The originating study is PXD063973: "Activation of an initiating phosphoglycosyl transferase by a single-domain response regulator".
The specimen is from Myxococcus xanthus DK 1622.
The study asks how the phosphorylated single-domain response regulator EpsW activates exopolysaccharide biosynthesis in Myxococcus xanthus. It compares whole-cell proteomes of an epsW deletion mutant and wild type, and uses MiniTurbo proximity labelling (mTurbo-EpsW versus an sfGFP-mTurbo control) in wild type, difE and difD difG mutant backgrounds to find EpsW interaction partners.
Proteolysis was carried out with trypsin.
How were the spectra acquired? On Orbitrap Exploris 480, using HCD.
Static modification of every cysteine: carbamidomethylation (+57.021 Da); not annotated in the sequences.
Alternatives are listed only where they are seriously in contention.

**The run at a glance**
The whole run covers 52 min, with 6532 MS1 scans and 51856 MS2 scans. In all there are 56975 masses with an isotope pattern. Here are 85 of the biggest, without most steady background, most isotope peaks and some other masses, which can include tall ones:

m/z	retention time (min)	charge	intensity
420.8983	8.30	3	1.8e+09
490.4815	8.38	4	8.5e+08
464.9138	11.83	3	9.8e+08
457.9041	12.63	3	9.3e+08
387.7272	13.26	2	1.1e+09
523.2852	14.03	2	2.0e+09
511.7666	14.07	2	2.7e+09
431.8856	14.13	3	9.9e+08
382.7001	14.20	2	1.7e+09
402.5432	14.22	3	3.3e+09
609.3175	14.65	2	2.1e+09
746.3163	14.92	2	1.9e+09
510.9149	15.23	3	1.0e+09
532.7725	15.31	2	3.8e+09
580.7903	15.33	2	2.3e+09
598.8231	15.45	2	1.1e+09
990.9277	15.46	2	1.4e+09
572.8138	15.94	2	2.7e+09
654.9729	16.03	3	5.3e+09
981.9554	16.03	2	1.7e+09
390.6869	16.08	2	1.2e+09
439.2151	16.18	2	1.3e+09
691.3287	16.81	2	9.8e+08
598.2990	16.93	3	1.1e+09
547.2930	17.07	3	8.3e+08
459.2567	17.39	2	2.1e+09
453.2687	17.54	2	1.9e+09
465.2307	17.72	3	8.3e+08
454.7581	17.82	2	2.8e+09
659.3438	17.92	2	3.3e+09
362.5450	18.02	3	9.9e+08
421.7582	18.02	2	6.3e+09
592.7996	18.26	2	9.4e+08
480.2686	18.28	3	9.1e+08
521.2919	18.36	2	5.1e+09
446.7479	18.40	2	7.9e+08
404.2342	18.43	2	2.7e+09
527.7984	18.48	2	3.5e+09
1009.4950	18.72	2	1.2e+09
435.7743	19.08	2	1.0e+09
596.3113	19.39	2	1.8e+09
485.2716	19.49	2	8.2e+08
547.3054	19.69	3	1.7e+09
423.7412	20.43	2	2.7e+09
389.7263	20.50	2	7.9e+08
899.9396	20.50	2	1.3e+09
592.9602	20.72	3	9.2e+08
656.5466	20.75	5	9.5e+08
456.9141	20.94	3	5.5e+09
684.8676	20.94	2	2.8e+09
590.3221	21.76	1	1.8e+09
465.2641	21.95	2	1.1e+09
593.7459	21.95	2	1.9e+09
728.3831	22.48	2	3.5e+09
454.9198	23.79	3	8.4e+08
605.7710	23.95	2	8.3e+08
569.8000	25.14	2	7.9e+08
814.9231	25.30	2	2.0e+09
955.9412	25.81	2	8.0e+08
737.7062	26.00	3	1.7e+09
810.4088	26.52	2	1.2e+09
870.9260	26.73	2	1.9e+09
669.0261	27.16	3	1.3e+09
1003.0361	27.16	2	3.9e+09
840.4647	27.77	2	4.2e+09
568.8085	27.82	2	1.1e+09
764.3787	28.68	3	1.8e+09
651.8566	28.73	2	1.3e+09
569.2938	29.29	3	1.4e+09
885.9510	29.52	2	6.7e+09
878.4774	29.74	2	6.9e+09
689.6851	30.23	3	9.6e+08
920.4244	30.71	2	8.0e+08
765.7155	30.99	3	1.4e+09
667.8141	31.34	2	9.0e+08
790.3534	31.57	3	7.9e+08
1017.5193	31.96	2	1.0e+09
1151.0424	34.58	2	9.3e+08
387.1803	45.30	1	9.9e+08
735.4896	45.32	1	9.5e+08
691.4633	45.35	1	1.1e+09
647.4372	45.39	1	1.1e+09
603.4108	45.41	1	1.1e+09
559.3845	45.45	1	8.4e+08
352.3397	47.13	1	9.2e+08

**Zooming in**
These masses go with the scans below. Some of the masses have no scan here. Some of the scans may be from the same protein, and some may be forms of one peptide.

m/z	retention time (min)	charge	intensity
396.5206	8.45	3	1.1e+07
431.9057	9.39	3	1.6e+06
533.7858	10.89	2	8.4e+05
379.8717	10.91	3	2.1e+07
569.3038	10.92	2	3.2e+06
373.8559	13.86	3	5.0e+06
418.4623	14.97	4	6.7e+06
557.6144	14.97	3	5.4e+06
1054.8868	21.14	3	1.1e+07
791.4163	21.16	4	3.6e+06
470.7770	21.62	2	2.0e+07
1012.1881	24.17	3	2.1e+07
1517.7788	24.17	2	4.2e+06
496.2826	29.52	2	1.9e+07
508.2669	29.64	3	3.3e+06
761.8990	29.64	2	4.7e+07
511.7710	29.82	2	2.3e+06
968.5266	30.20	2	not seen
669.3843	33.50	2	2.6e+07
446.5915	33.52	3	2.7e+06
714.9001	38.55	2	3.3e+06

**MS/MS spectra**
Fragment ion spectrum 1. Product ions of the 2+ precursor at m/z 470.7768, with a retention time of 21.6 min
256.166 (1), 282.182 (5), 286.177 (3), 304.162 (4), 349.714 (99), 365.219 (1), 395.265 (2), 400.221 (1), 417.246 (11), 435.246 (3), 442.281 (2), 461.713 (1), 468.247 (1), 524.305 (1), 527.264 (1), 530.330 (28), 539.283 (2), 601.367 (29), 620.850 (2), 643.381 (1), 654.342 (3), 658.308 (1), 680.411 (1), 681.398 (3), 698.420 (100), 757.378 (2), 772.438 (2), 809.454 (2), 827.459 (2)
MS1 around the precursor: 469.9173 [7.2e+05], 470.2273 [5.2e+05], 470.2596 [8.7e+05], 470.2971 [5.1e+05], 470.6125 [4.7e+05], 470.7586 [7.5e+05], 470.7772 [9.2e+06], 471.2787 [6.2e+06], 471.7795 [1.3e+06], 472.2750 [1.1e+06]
Assignments: 282.182: internal-PAL; 304.162: y2; 349.714: y6++; 395.265: internal-PALL; 400.221: y3-NH3; 417.246: y3; 524.305: b5; 530.330: y4; 601.367: y5; 680.411: y6-H2O; 681.398: y6-NH3; 698.420: y6; 809.454: y7-H2O; 827.459: y7
Ranked matches:
1) LEPALLER (0.99)
Protein: D-alanine-D-alanine ligase family protein (MXAN_4097, Q1D4Z8)

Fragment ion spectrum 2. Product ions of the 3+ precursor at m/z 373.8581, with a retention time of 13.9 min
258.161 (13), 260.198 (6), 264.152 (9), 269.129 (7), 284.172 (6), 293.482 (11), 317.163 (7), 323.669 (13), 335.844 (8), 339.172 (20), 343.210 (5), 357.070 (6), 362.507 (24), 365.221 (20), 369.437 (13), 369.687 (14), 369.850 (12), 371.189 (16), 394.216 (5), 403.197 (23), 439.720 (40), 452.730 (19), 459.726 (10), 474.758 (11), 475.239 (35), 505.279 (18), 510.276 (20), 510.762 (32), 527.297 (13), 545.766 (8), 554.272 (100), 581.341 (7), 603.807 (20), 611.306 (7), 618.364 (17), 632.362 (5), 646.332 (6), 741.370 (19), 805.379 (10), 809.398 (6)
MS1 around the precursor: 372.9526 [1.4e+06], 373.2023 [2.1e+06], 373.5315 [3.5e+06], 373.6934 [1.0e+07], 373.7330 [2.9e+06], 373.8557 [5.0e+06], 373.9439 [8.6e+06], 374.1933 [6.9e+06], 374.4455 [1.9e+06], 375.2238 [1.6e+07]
Assignments: 284.172: y2; 323.669: y5++; 335.844: y8+++; 646.332: y5; 809.398: y6
Ranked matches:
1) NPVYSFQHK (0.90)
Protein: D-alanine-D-alanine ligase family protein (MXAN_4097, Q1D4Z8)

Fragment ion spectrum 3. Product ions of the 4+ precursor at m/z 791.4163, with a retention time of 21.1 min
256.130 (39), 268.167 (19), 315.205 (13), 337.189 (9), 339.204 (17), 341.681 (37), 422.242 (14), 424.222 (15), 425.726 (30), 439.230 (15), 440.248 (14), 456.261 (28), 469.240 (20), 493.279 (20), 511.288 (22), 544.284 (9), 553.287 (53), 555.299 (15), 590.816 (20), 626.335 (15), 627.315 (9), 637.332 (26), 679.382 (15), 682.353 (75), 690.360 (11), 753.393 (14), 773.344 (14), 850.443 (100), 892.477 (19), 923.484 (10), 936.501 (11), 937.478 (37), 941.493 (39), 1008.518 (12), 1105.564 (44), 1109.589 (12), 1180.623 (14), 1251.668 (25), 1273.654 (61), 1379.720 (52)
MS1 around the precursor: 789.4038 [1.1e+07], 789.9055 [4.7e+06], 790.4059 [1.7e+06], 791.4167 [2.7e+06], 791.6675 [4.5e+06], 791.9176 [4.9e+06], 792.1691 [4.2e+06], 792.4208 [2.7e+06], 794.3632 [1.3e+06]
Assignments: 256.130: internal-GTP; 268.167: internal-PVA; 315.205: b3; 337.189: internal-APAP; 339.204: internal-PVAA; 341.681: y6++; 424.222: internal-PAPAS; 425.726: y8++; 439.230: y4-NH3; 440.248: internal-PVAAT; 456.261: y4; 469.240: y9++; 511.288: internal-PVAATA; 544.284: y11-H2O++; 553.287: y11++; 555.299: b11++; 590.816: b12++; 626.335: b13++; 637.332: y13++; 682.353: y6; 690.360: b14++; 753.393: y7; 850.443: y8; 892.477: y19++; 923.484: b9-H2O; 936.501: b20-H2O++; 937.478: y9; 941.493: b9; 1008.518: y10; 1105.564: y11; 1109.589: b11; 1180.623: b12; 1251.668: b13; 1273.654: y13; 1379.720: b14
Ranked matches:
1) KSVPLEEGTPAAAQPVAATAPAPASPAPEPSPR (0.90)
Protein: D-alanine-D-alanine ligase family protein (MXAN_4097, Q1D4Z8)

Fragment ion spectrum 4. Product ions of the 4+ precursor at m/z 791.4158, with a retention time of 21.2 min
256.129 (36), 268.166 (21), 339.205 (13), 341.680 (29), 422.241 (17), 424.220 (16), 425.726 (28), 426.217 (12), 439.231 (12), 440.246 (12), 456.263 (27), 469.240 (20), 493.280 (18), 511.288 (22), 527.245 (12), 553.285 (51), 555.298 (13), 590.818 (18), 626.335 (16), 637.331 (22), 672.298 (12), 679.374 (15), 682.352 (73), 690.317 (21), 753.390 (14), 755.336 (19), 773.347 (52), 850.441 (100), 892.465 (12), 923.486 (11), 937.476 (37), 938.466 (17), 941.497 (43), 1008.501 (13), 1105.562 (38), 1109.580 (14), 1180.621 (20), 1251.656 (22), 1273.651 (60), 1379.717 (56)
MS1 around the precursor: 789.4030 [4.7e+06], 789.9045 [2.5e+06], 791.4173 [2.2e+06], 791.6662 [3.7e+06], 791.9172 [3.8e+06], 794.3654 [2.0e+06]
Same precursor as scan 3 and at about the same time. The peaks in common include scan 3's y9, y9++, y10, y11, y11++, y13, y13++ and y19++.
Assignments: 256.129: internal-GTP; 268.166: internal-PVA; 339.205: internal-PVAA; 341.680: y6++; 424.220: internal-PAPAS; 425.726: y8++; 439.231: y4-NH3; 456.263: y4; 469.240: y9++; 511.288: internal-PVAATA; 553.285: y11++; 555.298: b11++; 590.818: b12++; 626.335: b13++; 637.331: y13++; 682.352: y6; 753.390: y7; 850.441: y8; 892.465: y19++; 923.486: b9-H2O; 937.476: y9; 941.497: b9; 1008.501: y10; 1105.562: y11; 1109.580: b11; 1180.621: b12; 1251.656: b13; 1273.651: y13; 1379.717: b14
Ranked matches:
1) KSVPLEEGTPAAAQPVAATAPAPASPAPEPSPR (0.90)
Protein: D-alanine-D-alanine ligase family protein (MXAN_4097, Q1D4Z8)

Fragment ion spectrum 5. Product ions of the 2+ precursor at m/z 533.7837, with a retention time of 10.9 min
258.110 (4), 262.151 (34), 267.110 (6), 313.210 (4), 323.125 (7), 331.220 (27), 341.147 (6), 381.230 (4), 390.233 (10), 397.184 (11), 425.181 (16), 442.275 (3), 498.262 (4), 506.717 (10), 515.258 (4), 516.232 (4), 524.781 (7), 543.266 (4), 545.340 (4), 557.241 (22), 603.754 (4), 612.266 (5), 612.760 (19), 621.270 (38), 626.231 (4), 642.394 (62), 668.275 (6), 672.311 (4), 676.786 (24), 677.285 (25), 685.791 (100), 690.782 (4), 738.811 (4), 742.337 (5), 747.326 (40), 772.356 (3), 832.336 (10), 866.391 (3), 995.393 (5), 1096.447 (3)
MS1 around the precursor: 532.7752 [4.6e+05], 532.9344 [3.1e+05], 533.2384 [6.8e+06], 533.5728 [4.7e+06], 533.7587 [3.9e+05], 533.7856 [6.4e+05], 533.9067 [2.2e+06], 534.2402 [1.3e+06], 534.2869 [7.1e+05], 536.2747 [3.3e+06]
Assignments: 381.230: y7-H2O++; 390.233: y7++; 397.184: a4; 425.181: b4; 498.262: y9++; 524.781: p-H2O++; 545.340: y5; 642.394: y6
Ranked matches:
1) ASEHPASVLR (0.65)
Protein: D-alanine-D-alanine ligase family protein (MXAN_4097, Q1D4Z8), if the peptide is right

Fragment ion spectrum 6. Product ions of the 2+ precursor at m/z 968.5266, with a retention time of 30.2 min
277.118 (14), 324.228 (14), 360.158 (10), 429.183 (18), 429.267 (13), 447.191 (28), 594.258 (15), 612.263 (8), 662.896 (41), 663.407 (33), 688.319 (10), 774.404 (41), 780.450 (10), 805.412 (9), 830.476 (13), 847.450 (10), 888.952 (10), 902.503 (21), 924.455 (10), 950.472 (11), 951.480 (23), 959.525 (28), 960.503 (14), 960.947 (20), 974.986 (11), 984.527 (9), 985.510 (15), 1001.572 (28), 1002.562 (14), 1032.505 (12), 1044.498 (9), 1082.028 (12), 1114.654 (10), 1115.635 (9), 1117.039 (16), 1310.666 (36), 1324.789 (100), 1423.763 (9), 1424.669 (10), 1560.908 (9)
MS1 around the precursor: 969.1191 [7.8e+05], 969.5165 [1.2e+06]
Assignments: 277.118: b2; 324.228: internal-PLI; 360.158: b3-H2O; 447.191: b4-H2O; 594.258: b5-H2O; 612.263: b5; 662.896: y13++; 774.404: y8; 830.476: y16++; 902.503: y9; 959.525: p-H2O++; 984.527: y10-NH3; 1001.572: y10; 1114.654: y11; 1324.789: y13
Ranked matches:
1) EFTSFPLIVKPVAEGSSK (0.90)
Protein: D-alanine-D-alanine ligase family protein (MXAN_4097, Q1D4Z8)

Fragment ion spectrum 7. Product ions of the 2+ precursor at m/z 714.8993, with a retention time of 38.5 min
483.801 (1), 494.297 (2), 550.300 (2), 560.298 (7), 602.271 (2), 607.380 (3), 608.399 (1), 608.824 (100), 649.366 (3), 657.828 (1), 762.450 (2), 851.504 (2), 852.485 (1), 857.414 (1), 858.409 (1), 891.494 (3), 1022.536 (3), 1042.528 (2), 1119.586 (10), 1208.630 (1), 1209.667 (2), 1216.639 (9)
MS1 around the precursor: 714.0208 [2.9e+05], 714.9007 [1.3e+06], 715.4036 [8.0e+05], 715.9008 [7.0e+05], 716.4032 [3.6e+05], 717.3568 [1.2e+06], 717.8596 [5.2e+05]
Assignments: 550.300: y4; 560.298: y9++; 608.824: y10++; 649.366: y5; 762.450: y6; 891.494: y7; 1022.536: y8; 1119.586: y9; 1216.639: y10
Ranked matches:
1) VLPPMEIVFLDR (0.99)
Protein: D-alanine-D-alanine ligase family protein (MXAN_4097, Q1D4Z8)

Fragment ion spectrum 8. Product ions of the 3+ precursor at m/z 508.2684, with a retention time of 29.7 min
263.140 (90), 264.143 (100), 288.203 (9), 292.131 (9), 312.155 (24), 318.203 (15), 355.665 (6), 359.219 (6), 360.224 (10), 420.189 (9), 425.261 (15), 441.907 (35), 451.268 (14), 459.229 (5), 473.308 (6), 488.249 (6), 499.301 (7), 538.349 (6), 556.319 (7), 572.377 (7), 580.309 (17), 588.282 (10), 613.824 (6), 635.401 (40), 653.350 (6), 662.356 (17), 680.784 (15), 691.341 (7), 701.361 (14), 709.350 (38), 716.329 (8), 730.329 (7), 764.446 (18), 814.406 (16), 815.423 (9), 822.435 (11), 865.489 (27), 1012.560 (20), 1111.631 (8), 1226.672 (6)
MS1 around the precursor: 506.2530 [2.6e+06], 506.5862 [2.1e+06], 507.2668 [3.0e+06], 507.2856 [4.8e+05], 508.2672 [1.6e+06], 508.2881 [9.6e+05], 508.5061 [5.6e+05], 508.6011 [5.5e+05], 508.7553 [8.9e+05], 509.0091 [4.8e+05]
Assignments: 288.203: y2; 292.131: b2; 420.189: b3; 451.268: y3; 580.309: y4; 588.282: b5; 691.341: y5-H2O; 701.361: b6; 709.350: y5; 822.435: y6
Ranked matches:
1) YQQPALIEEYIR (0.99)
Protein: D-alanine-D-alanine ligase family protein (MXAN_4097, Q1D4Z8)

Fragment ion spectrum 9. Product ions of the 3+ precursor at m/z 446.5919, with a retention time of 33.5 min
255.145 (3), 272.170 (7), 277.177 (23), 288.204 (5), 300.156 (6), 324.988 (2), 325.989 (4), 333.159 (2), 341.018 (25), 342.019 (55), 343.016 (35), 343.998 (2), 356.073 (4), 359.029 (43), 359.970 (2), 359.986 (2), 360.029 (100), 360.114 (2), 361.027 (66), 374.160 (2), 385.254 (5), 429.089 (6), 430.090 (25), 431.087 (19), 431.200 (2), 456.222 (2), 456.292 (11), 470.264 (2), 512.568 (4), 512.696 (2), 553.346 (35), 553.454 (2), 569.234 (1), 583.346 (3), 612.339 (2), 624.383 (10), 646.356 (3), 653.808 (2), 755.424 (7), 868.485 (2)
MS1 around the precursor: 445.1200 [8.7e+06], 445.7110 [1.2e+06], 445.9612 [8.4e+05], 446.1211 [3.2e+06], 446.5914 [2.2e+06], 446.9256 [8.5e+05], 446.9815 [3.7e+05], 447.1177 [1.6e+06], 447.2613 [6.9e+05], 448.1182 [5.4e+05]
Assignments: 255.145: y2-NH3; 272.170: y2; 277.177: y5++; 385.254: y3; 456.292: y4; 470.264: b5; 553.346: y5; 583.346: b6; 624.383: y6; 755.424: y7
Ranked matches:
1) GLIGEIMAPAIPR (0.99)
Protein: D-alanine-D-alanine ligase family protein (MXAN_4097, Q1D4Z8)

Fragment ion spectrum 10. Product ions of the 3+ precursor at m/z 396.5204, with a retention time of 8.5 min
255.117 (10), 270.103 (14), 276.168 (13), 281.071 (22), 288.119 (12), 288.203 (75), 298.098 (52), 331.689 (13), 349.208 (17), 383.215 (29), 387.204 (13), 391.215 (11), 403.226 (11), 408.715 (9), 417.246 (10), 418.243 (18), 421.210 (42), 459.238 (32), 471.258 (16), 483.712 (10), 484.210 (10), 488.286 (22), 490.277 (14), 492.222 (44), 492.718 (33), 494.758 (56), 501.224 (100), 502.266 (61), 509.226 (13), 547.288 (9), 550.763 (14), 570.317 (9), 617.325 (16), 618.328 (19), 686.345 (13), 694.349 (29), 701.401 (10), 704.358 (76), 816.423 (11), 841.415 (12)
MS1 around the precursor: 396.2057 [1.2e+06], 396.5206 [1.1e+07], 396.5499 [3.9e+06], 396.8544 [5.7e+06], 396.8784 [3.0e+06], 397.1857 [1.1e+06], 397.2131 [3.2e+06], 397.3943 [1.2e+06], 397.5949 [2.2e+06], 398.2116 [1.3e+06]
Assignments: 270.103: internal-CH-CO; 288.119: internal-SEA; 288.203: y2; 298.098: internal-CH; 417.246: y3; 421.210: y7++; 471.258: y4-NH3; 488.286: y4; 492.222: y8-H2O++; 492.718: y8-NH3++; 501.224: y8++; 550.763: y9++; 617.325: y5; 686.345: y6-H2O; 704.358: y6; 841.415: y7
Ranked matches:
1) SVCHSEAELR (0.99)
Protein: D-alanine-D-alanine ligase family protein (MXAN_4097, Q1D4Z8)

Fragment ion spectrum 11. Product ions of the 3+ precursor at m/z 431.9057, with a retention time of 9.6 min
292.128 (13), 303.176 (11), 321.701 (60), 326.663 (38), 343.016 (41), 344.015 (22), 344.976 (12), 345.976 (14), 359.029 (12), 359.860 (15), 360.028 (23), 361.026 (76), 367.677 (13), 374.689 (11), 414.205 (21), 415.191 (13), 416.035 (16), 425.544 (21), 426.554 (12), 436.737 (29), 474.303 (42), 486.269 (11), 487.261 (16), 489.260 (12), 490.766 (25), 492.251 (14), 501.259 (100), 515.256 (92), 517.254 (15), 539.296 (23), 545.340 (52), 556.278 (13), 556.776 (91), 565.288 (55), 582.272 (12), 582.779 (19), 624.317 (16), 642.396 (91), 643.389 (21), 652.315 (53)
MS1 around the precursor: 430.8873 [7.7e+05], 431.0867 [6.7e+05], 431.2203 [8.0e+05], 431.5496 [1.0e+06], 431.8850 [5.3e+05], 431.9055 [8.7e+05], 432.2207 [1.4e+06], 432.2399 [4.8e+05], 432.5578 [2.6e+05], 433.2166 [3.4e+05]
Assignments: 321.701: y6++; 326.663: b6++; 474.303: y4; 487.261: a5; 489.260: y9-H2O++; 515.256: b5; 545.340: y5; 624.317: a6; 642.396: y6; 652.315: b6
Ranked matches:
1) RAASEHPASVLR (0.90)
Protein: D-alanine-D-alanine ligase family protein (MXAN_4097, Q1D4Z8)

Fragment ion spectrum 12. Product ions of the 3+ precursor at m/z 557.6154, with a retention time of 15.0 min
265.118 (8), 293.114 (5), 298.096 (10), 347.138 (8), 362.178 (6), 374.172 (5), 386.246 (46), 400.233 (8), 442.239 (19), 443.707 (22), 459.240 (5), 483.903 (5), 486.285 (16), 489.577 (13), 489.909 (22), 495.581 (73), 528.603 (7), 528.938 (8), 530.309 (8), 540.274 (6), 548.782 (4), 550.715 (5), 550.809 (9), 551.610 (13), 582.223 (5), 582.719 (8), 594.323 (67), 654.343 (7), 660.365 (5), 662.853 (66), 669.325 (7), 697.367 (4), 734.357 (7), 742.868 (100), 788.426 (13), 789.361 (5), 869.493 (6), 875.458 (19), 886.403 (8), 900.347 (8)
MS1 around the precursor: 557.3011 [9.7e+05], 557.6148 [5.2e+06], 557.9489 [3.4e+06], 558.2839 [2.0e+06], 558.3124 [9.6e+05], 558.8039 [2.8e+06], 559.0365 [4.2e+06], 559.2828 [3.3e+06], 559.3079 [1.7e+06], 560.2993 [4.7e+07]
Assignments: 298.096: internal-CH; 347.138: b3; 386.246: y6++; 442.239: y11+++; 486.285: y8++; 495.581: y12+++; 528.603: y13+++; 528.938: y13+++ 13C; 550.809: y9++; 551.610: p-H2O+++; 594.323: y10++; 654.343: y11-NH3++; 662.853: y11++; 734.357: y12-NH3++; 742.868: y12++; 900.347: b8
Ranked matches:
1) SVCHSEAELREVVR (0.90)
Protein: D-alanine-D-alanine ligase family protein (MXAN_4097, Q1D4Z8)

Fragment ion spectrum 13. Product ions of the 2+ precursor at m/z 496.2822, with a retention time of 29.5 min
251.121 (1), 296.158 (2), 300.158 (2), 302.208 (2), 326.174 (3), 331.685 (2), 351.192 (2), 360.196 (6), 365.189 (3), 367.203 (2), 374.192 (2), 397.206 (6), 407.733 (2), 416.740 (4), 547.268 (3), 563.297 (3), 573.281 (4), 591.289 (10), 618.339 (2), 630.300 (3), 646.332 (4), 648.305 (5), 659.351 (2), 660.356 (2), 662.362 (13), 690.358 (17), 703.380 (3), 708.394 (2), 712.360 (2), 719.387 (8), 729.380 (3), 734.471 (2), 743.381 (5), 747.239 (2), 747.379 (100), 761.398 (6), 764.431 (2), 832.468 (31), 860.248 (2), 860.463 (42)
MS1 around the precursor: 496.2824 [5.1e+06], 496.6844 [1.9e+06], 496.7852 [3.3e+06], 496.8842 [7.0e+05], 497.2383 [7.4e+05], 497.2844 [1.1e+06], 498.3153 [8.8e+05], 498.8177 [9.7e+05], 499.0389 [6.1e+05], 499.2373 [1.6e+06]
Assignments: 302.208: y3; 365.189: b7-H2O++; 374.192: b7++; 563.297: a5; 573.281: b5-H2O; 591.289: b5; 662.362: a6; 690.358: b6; 719.387: a7; 747.379: b7; 832.468: a8; 860.463: b8
Ranked matches:
1) GREFTVGLL (0.95)
Protein: D-alanine-D-alanine ligase family protein (MXAN_4097, Q1D4Z8)

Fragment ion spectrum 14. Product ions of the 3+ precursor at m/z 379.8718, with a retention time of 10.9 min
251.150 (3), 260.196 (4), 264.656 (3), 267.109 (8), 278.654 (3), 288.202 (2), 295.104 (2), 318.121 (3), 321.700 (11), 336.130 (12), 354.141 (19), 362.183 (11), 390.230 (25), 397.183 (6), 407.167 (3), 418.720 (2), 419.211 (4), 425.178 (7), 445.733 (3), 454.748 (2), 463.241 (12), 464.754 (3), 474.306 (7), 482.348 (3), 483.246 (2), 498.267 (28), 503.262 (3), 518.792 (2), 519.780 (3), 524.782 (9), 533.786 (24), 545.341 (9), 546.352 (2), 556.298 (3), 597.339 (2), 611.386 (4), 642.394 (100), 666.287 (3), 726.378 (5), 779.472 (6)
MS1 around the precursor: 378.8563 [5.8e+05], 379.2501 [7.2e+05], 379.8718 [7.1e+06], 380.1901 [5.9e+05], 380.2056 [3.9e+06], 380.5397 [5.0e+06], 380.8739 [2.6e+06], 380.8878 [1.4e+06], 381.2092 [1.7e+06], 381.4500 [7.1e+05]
Compared with scan 11, this peptide measures about 156.10 Da lighter. Shared peaks include that scan's y4, y5, y6 and y6++.
Assignments: 267.109: internal-EH; 288.202: y2; 321.700: y6++; 336.130: internal-SEH-H2O; 354.141: internal-SEH; 390.230: y7++; 425.178: internal-ASEH; 454.748: y8++; 474.306: y4; 498.267: y9++; 524.782: y10-H2O++; 533.786: y10++; 545.341: y5; 642.394: y6
Ranked matches:
1) AASEHPASVLR (0.99)
Protein: D-alanine-D-alanine ligase family protein (MXAN_4097, Q1D4Z8)

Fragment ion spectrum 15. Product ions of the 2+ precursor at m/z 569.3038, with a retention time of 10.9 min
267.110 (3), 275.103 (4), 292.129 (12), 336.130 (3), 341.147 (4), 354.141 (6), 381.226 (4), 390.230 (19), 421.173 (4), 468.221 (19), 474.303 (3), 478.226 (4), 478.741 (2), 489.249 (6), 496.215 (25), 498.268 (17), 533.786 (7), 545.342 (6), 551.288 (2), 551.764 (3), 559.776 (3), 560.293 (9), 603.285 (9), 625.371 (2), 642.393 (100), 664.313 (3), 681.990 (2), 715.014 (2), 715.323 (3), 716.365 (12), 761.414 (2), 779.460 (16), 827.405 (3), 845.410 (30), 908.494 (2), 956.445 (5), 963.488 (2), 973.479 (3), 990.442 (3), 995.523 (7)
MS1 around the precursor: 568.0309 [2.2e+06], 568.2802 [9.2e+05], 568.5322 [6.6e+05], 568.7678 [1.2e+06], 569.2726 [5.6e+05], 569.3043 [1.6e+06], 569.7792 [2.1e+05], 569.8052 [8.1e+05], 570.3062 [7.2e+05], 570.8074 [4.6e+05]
The same neutral mass as scan 14, in a different charge state and at about the same time. Shared peaks include scan 14's y4, y5, y6, y7++, y9++ and y10++.
Assignments: 267.110: internal-EH; 336.130: internal-SEH-H2O; 341.147: b4-H2O; 354.141: internal-SEH; 381.226: y7-H2O++; 390.230: y7++; 468.221: a5; 474.303: y4; 496.215: b5; 498.268: y9++; 533.786: y10++; 545.342: y5; 560.293: p-H2O++; 625.371: y6-NH3; 642.393: y6; 664.313: b7; 779.460: y7; 908.494: y8; 963.488: b10; 995.523: y9
Ranked matches:
1) AASEHPASVLR (0.99)
Protein: D-alanine-D-alanine ligase family protein (MXAN_4097, Q1D4Z8)
Likely co-fragmented peptide: YQELNEANR (2+), giving 292.129: b2; 421.173: b3; 603.285: y5; 716.365: y6; 845.410: y7

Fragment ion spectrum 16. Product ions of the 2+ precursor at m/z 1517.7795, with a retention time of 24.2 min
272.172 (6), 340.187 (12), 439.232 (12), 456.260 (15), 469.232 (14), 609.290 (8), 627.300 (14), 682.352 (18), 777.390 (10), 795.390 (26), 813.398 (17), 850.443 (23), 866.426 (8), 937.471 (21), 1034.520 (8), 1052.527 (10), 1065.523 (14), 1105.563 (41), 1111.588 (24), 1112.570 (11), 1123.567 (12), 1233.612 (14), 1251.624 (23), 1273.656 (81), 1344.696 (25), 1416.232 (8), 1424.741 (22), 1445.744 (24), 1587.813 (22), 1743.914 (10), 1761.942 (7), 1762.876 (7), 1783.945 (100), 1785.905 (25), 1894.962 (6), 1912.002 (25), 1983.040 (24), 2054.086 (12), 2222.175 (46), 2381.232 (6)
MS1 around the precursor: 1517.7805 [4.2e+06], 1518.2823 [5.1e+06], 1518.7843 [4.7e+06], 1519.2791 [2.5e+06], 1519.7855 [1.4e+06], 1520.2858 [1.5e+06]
Against scan 4, this peptide measures about 128.09 Da lighter. Recurring here: that scan's y4, y6, y8, y9, y11 and y13. Moved by the same mass: scan 4's b9 to 813.398 (b8 here), b12 to 1052.527 (b11 here), b13 to 1123.567 (b12 here), b14 to 1251.624 (b13 here).
Assignments: 272.172: y2; 340.187: internal-PLE; 439.232: y4-NH3; 456.260: y4; 469.232: internal-PLEE; 627.300: internal-PLEEGT; 682.352: y6; 795.390: b8-H2O; 813.398: b8; 850.443: y8; 937.471: y9; 1034.520: b11-H2O; 1052.527: b11; 1105.563: y11; 1111.588: y24++; 1123.567: b12; 1233.612: b13-H2O; 1251.624: b13; 1273.656: y13; 1344.696: y14; 1416.232: y30-NH3++; 1424.741: y30++; 1445.744: y15; 1587.813: y17; 1743.914: b19-H2O; 1783.945: y19; 1894.962: y20-NH3; 1912.002: y20; 1983.040: y21; 2054.086: y22; 2222.175: y24
Ranked matches:
1) SVPLEEGTPAAAQPVAATAPAPASPAPEPSPR (0.99)
Protein: D-alanine-D-alanine ligase family protein (MXAN_4097, Q1D4Z8)

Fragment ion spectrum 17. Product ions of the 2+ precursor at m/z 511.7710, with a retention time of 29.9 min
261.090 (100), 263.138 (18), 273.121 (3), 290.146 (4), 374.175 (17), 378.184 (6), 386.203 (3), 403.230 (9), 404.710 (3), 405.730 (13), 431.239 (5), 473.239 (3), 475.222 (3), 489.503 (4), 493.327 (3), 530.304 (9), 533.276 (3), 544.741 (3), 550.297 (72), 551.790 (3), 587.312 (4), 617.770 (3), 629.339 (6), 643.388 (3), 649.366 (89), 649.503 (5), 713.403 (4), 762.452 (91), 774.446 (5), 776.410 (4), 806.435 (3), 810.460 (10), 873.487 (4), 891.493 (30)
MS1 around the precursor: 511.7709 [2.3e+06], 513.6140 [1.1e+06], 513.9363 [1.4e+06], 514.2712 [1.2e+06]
Compared with scan 7, this peptide measures about 406.26 Da lighter. Recurring here: that scan's y4, y5, y6 and y7.
Assignments: 261.090: b2; 273.121: y2-NH3; 290.146: y2; 374.175: b3; 386.203: y3-NH3; 403.230: y3; 473.239: b4; 533.276: y4-NH3; 550.297: y4; 649.366: y5; 762.452: y6; 873.487: y7-H2O; 891.493: y7
Ranked matches:
1) MEIVFLDR (0.99)
Protein: D-alanine-D-alanine ligase family protein (MXAN_4097, Q1D4Z8)

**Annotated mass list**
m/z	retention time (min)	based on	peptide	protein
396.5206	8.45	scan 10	SVCHSEAELR	D-alanine-D-alanine ligase family protein (Q1D4Z8)
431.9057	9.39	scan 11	RAASEHPASVLR	D-alanine-D-alanine ligase family protein (Q1D4Z8)
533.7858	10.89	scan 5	ASEHPASVLR (uncertain)	D-alanine-D-alanine ligase family protein (Q1D4Z8), if the peptide is right
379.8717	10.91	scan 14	AASEHPASVLR	D-alanine-D-alanine ligase family protein (Q1D4Z8)
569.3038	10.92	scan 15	AASEHPASVLR	D-alanine-D-alanine ligase family protein (Q1D4Z8)
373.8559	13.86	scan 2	NPVYSFQHK	D-alanine-D-alanine ligase family protein (Q1D4Z8)
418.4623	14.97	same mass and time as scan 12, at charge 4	SVCHSEAELREVVR	D-alanine-D-alanine ligase family protein (Q1D4Z8)
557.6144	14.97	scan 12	SVCHSEAELREVVR	D-alanine-D-alanine ligase family protein (Q1D4Z8)
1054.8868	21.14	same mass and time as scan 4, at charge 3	KSVPLEEGTPAAAQPVAATAPAPASPAPEPSPR	D-alanine-D-alanine ligase family protein (Q1D4Z8)
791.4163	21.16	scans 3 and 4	KSVPLEEGTPAAAQPVAATAPAPASPAPEPSPR	D-alanine-D-alanine ligase family protein (Q1D4Z8)
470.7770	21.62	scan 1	LEPALLER	D-alanine-D-alanine ligase family protein (Q1D4Z8)
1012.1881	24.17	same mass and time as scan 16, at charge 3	SVPLEEGTPAAAQPVAATAPAPASPAPEPSPR	D-alanine-D-alanine ligase family protein (Q1D4Z8)
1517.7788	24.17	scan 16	SVPLEEGTPAAAQPVAATAPAPASPAPEPSPR	D-alanine-D-alanine ligase family protein (Q1D4Z8)
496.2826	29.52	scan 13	GREFTVGLL	D-alanine-D-alanine ligase family protein (Q1D4Z8)
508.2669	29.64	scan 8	YQQPALIEEYIR	D-alanine-D-alanine ligase family protein (Q1D4Z8)
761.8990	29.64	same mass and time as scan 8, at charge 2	YQQPALIEEYIR	D-alanine-D-alanine ligase family protein (Q1D4Z8)
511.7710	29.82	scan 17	MEIVFLDR	D-alanine-D-alanine ligase family protein (Q1D4Z8)
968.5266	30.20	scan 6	EFTSFPLIVKPVAEGSSK	D-alanine-D-alanine ligase family protein (Q1D4Z8)
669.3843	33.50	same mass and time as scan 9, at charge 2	GLIGEIMAPAIPR	D-alanine-D-alanine ligase family protein (Q1D4Z8)
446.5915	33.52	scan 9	GLIGEIMAPAIPR	D-alanine-D-alanine ligase family protein (Q1D4Z8)
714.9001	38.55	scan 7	VLPPMEIVFLDR	D-alanine-D-alanine ligase family protein (Q1D4Z8)

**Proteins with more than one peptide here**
- Scans 1, 2, 3, 4, 6, 7, 8, 9, 10, 11, 12, 13, 14, 15, 16 and 17: 14 peptides of D-alanine-D-alanine ligase family protein (MXAN_4097, Q1D4Z8). These scans cover residues 485-502, 508-521, 527-547, 554-565, 569-577, 592-599, 660-672 and 680-724 of its 729 residues. Scan 5 may belong here too.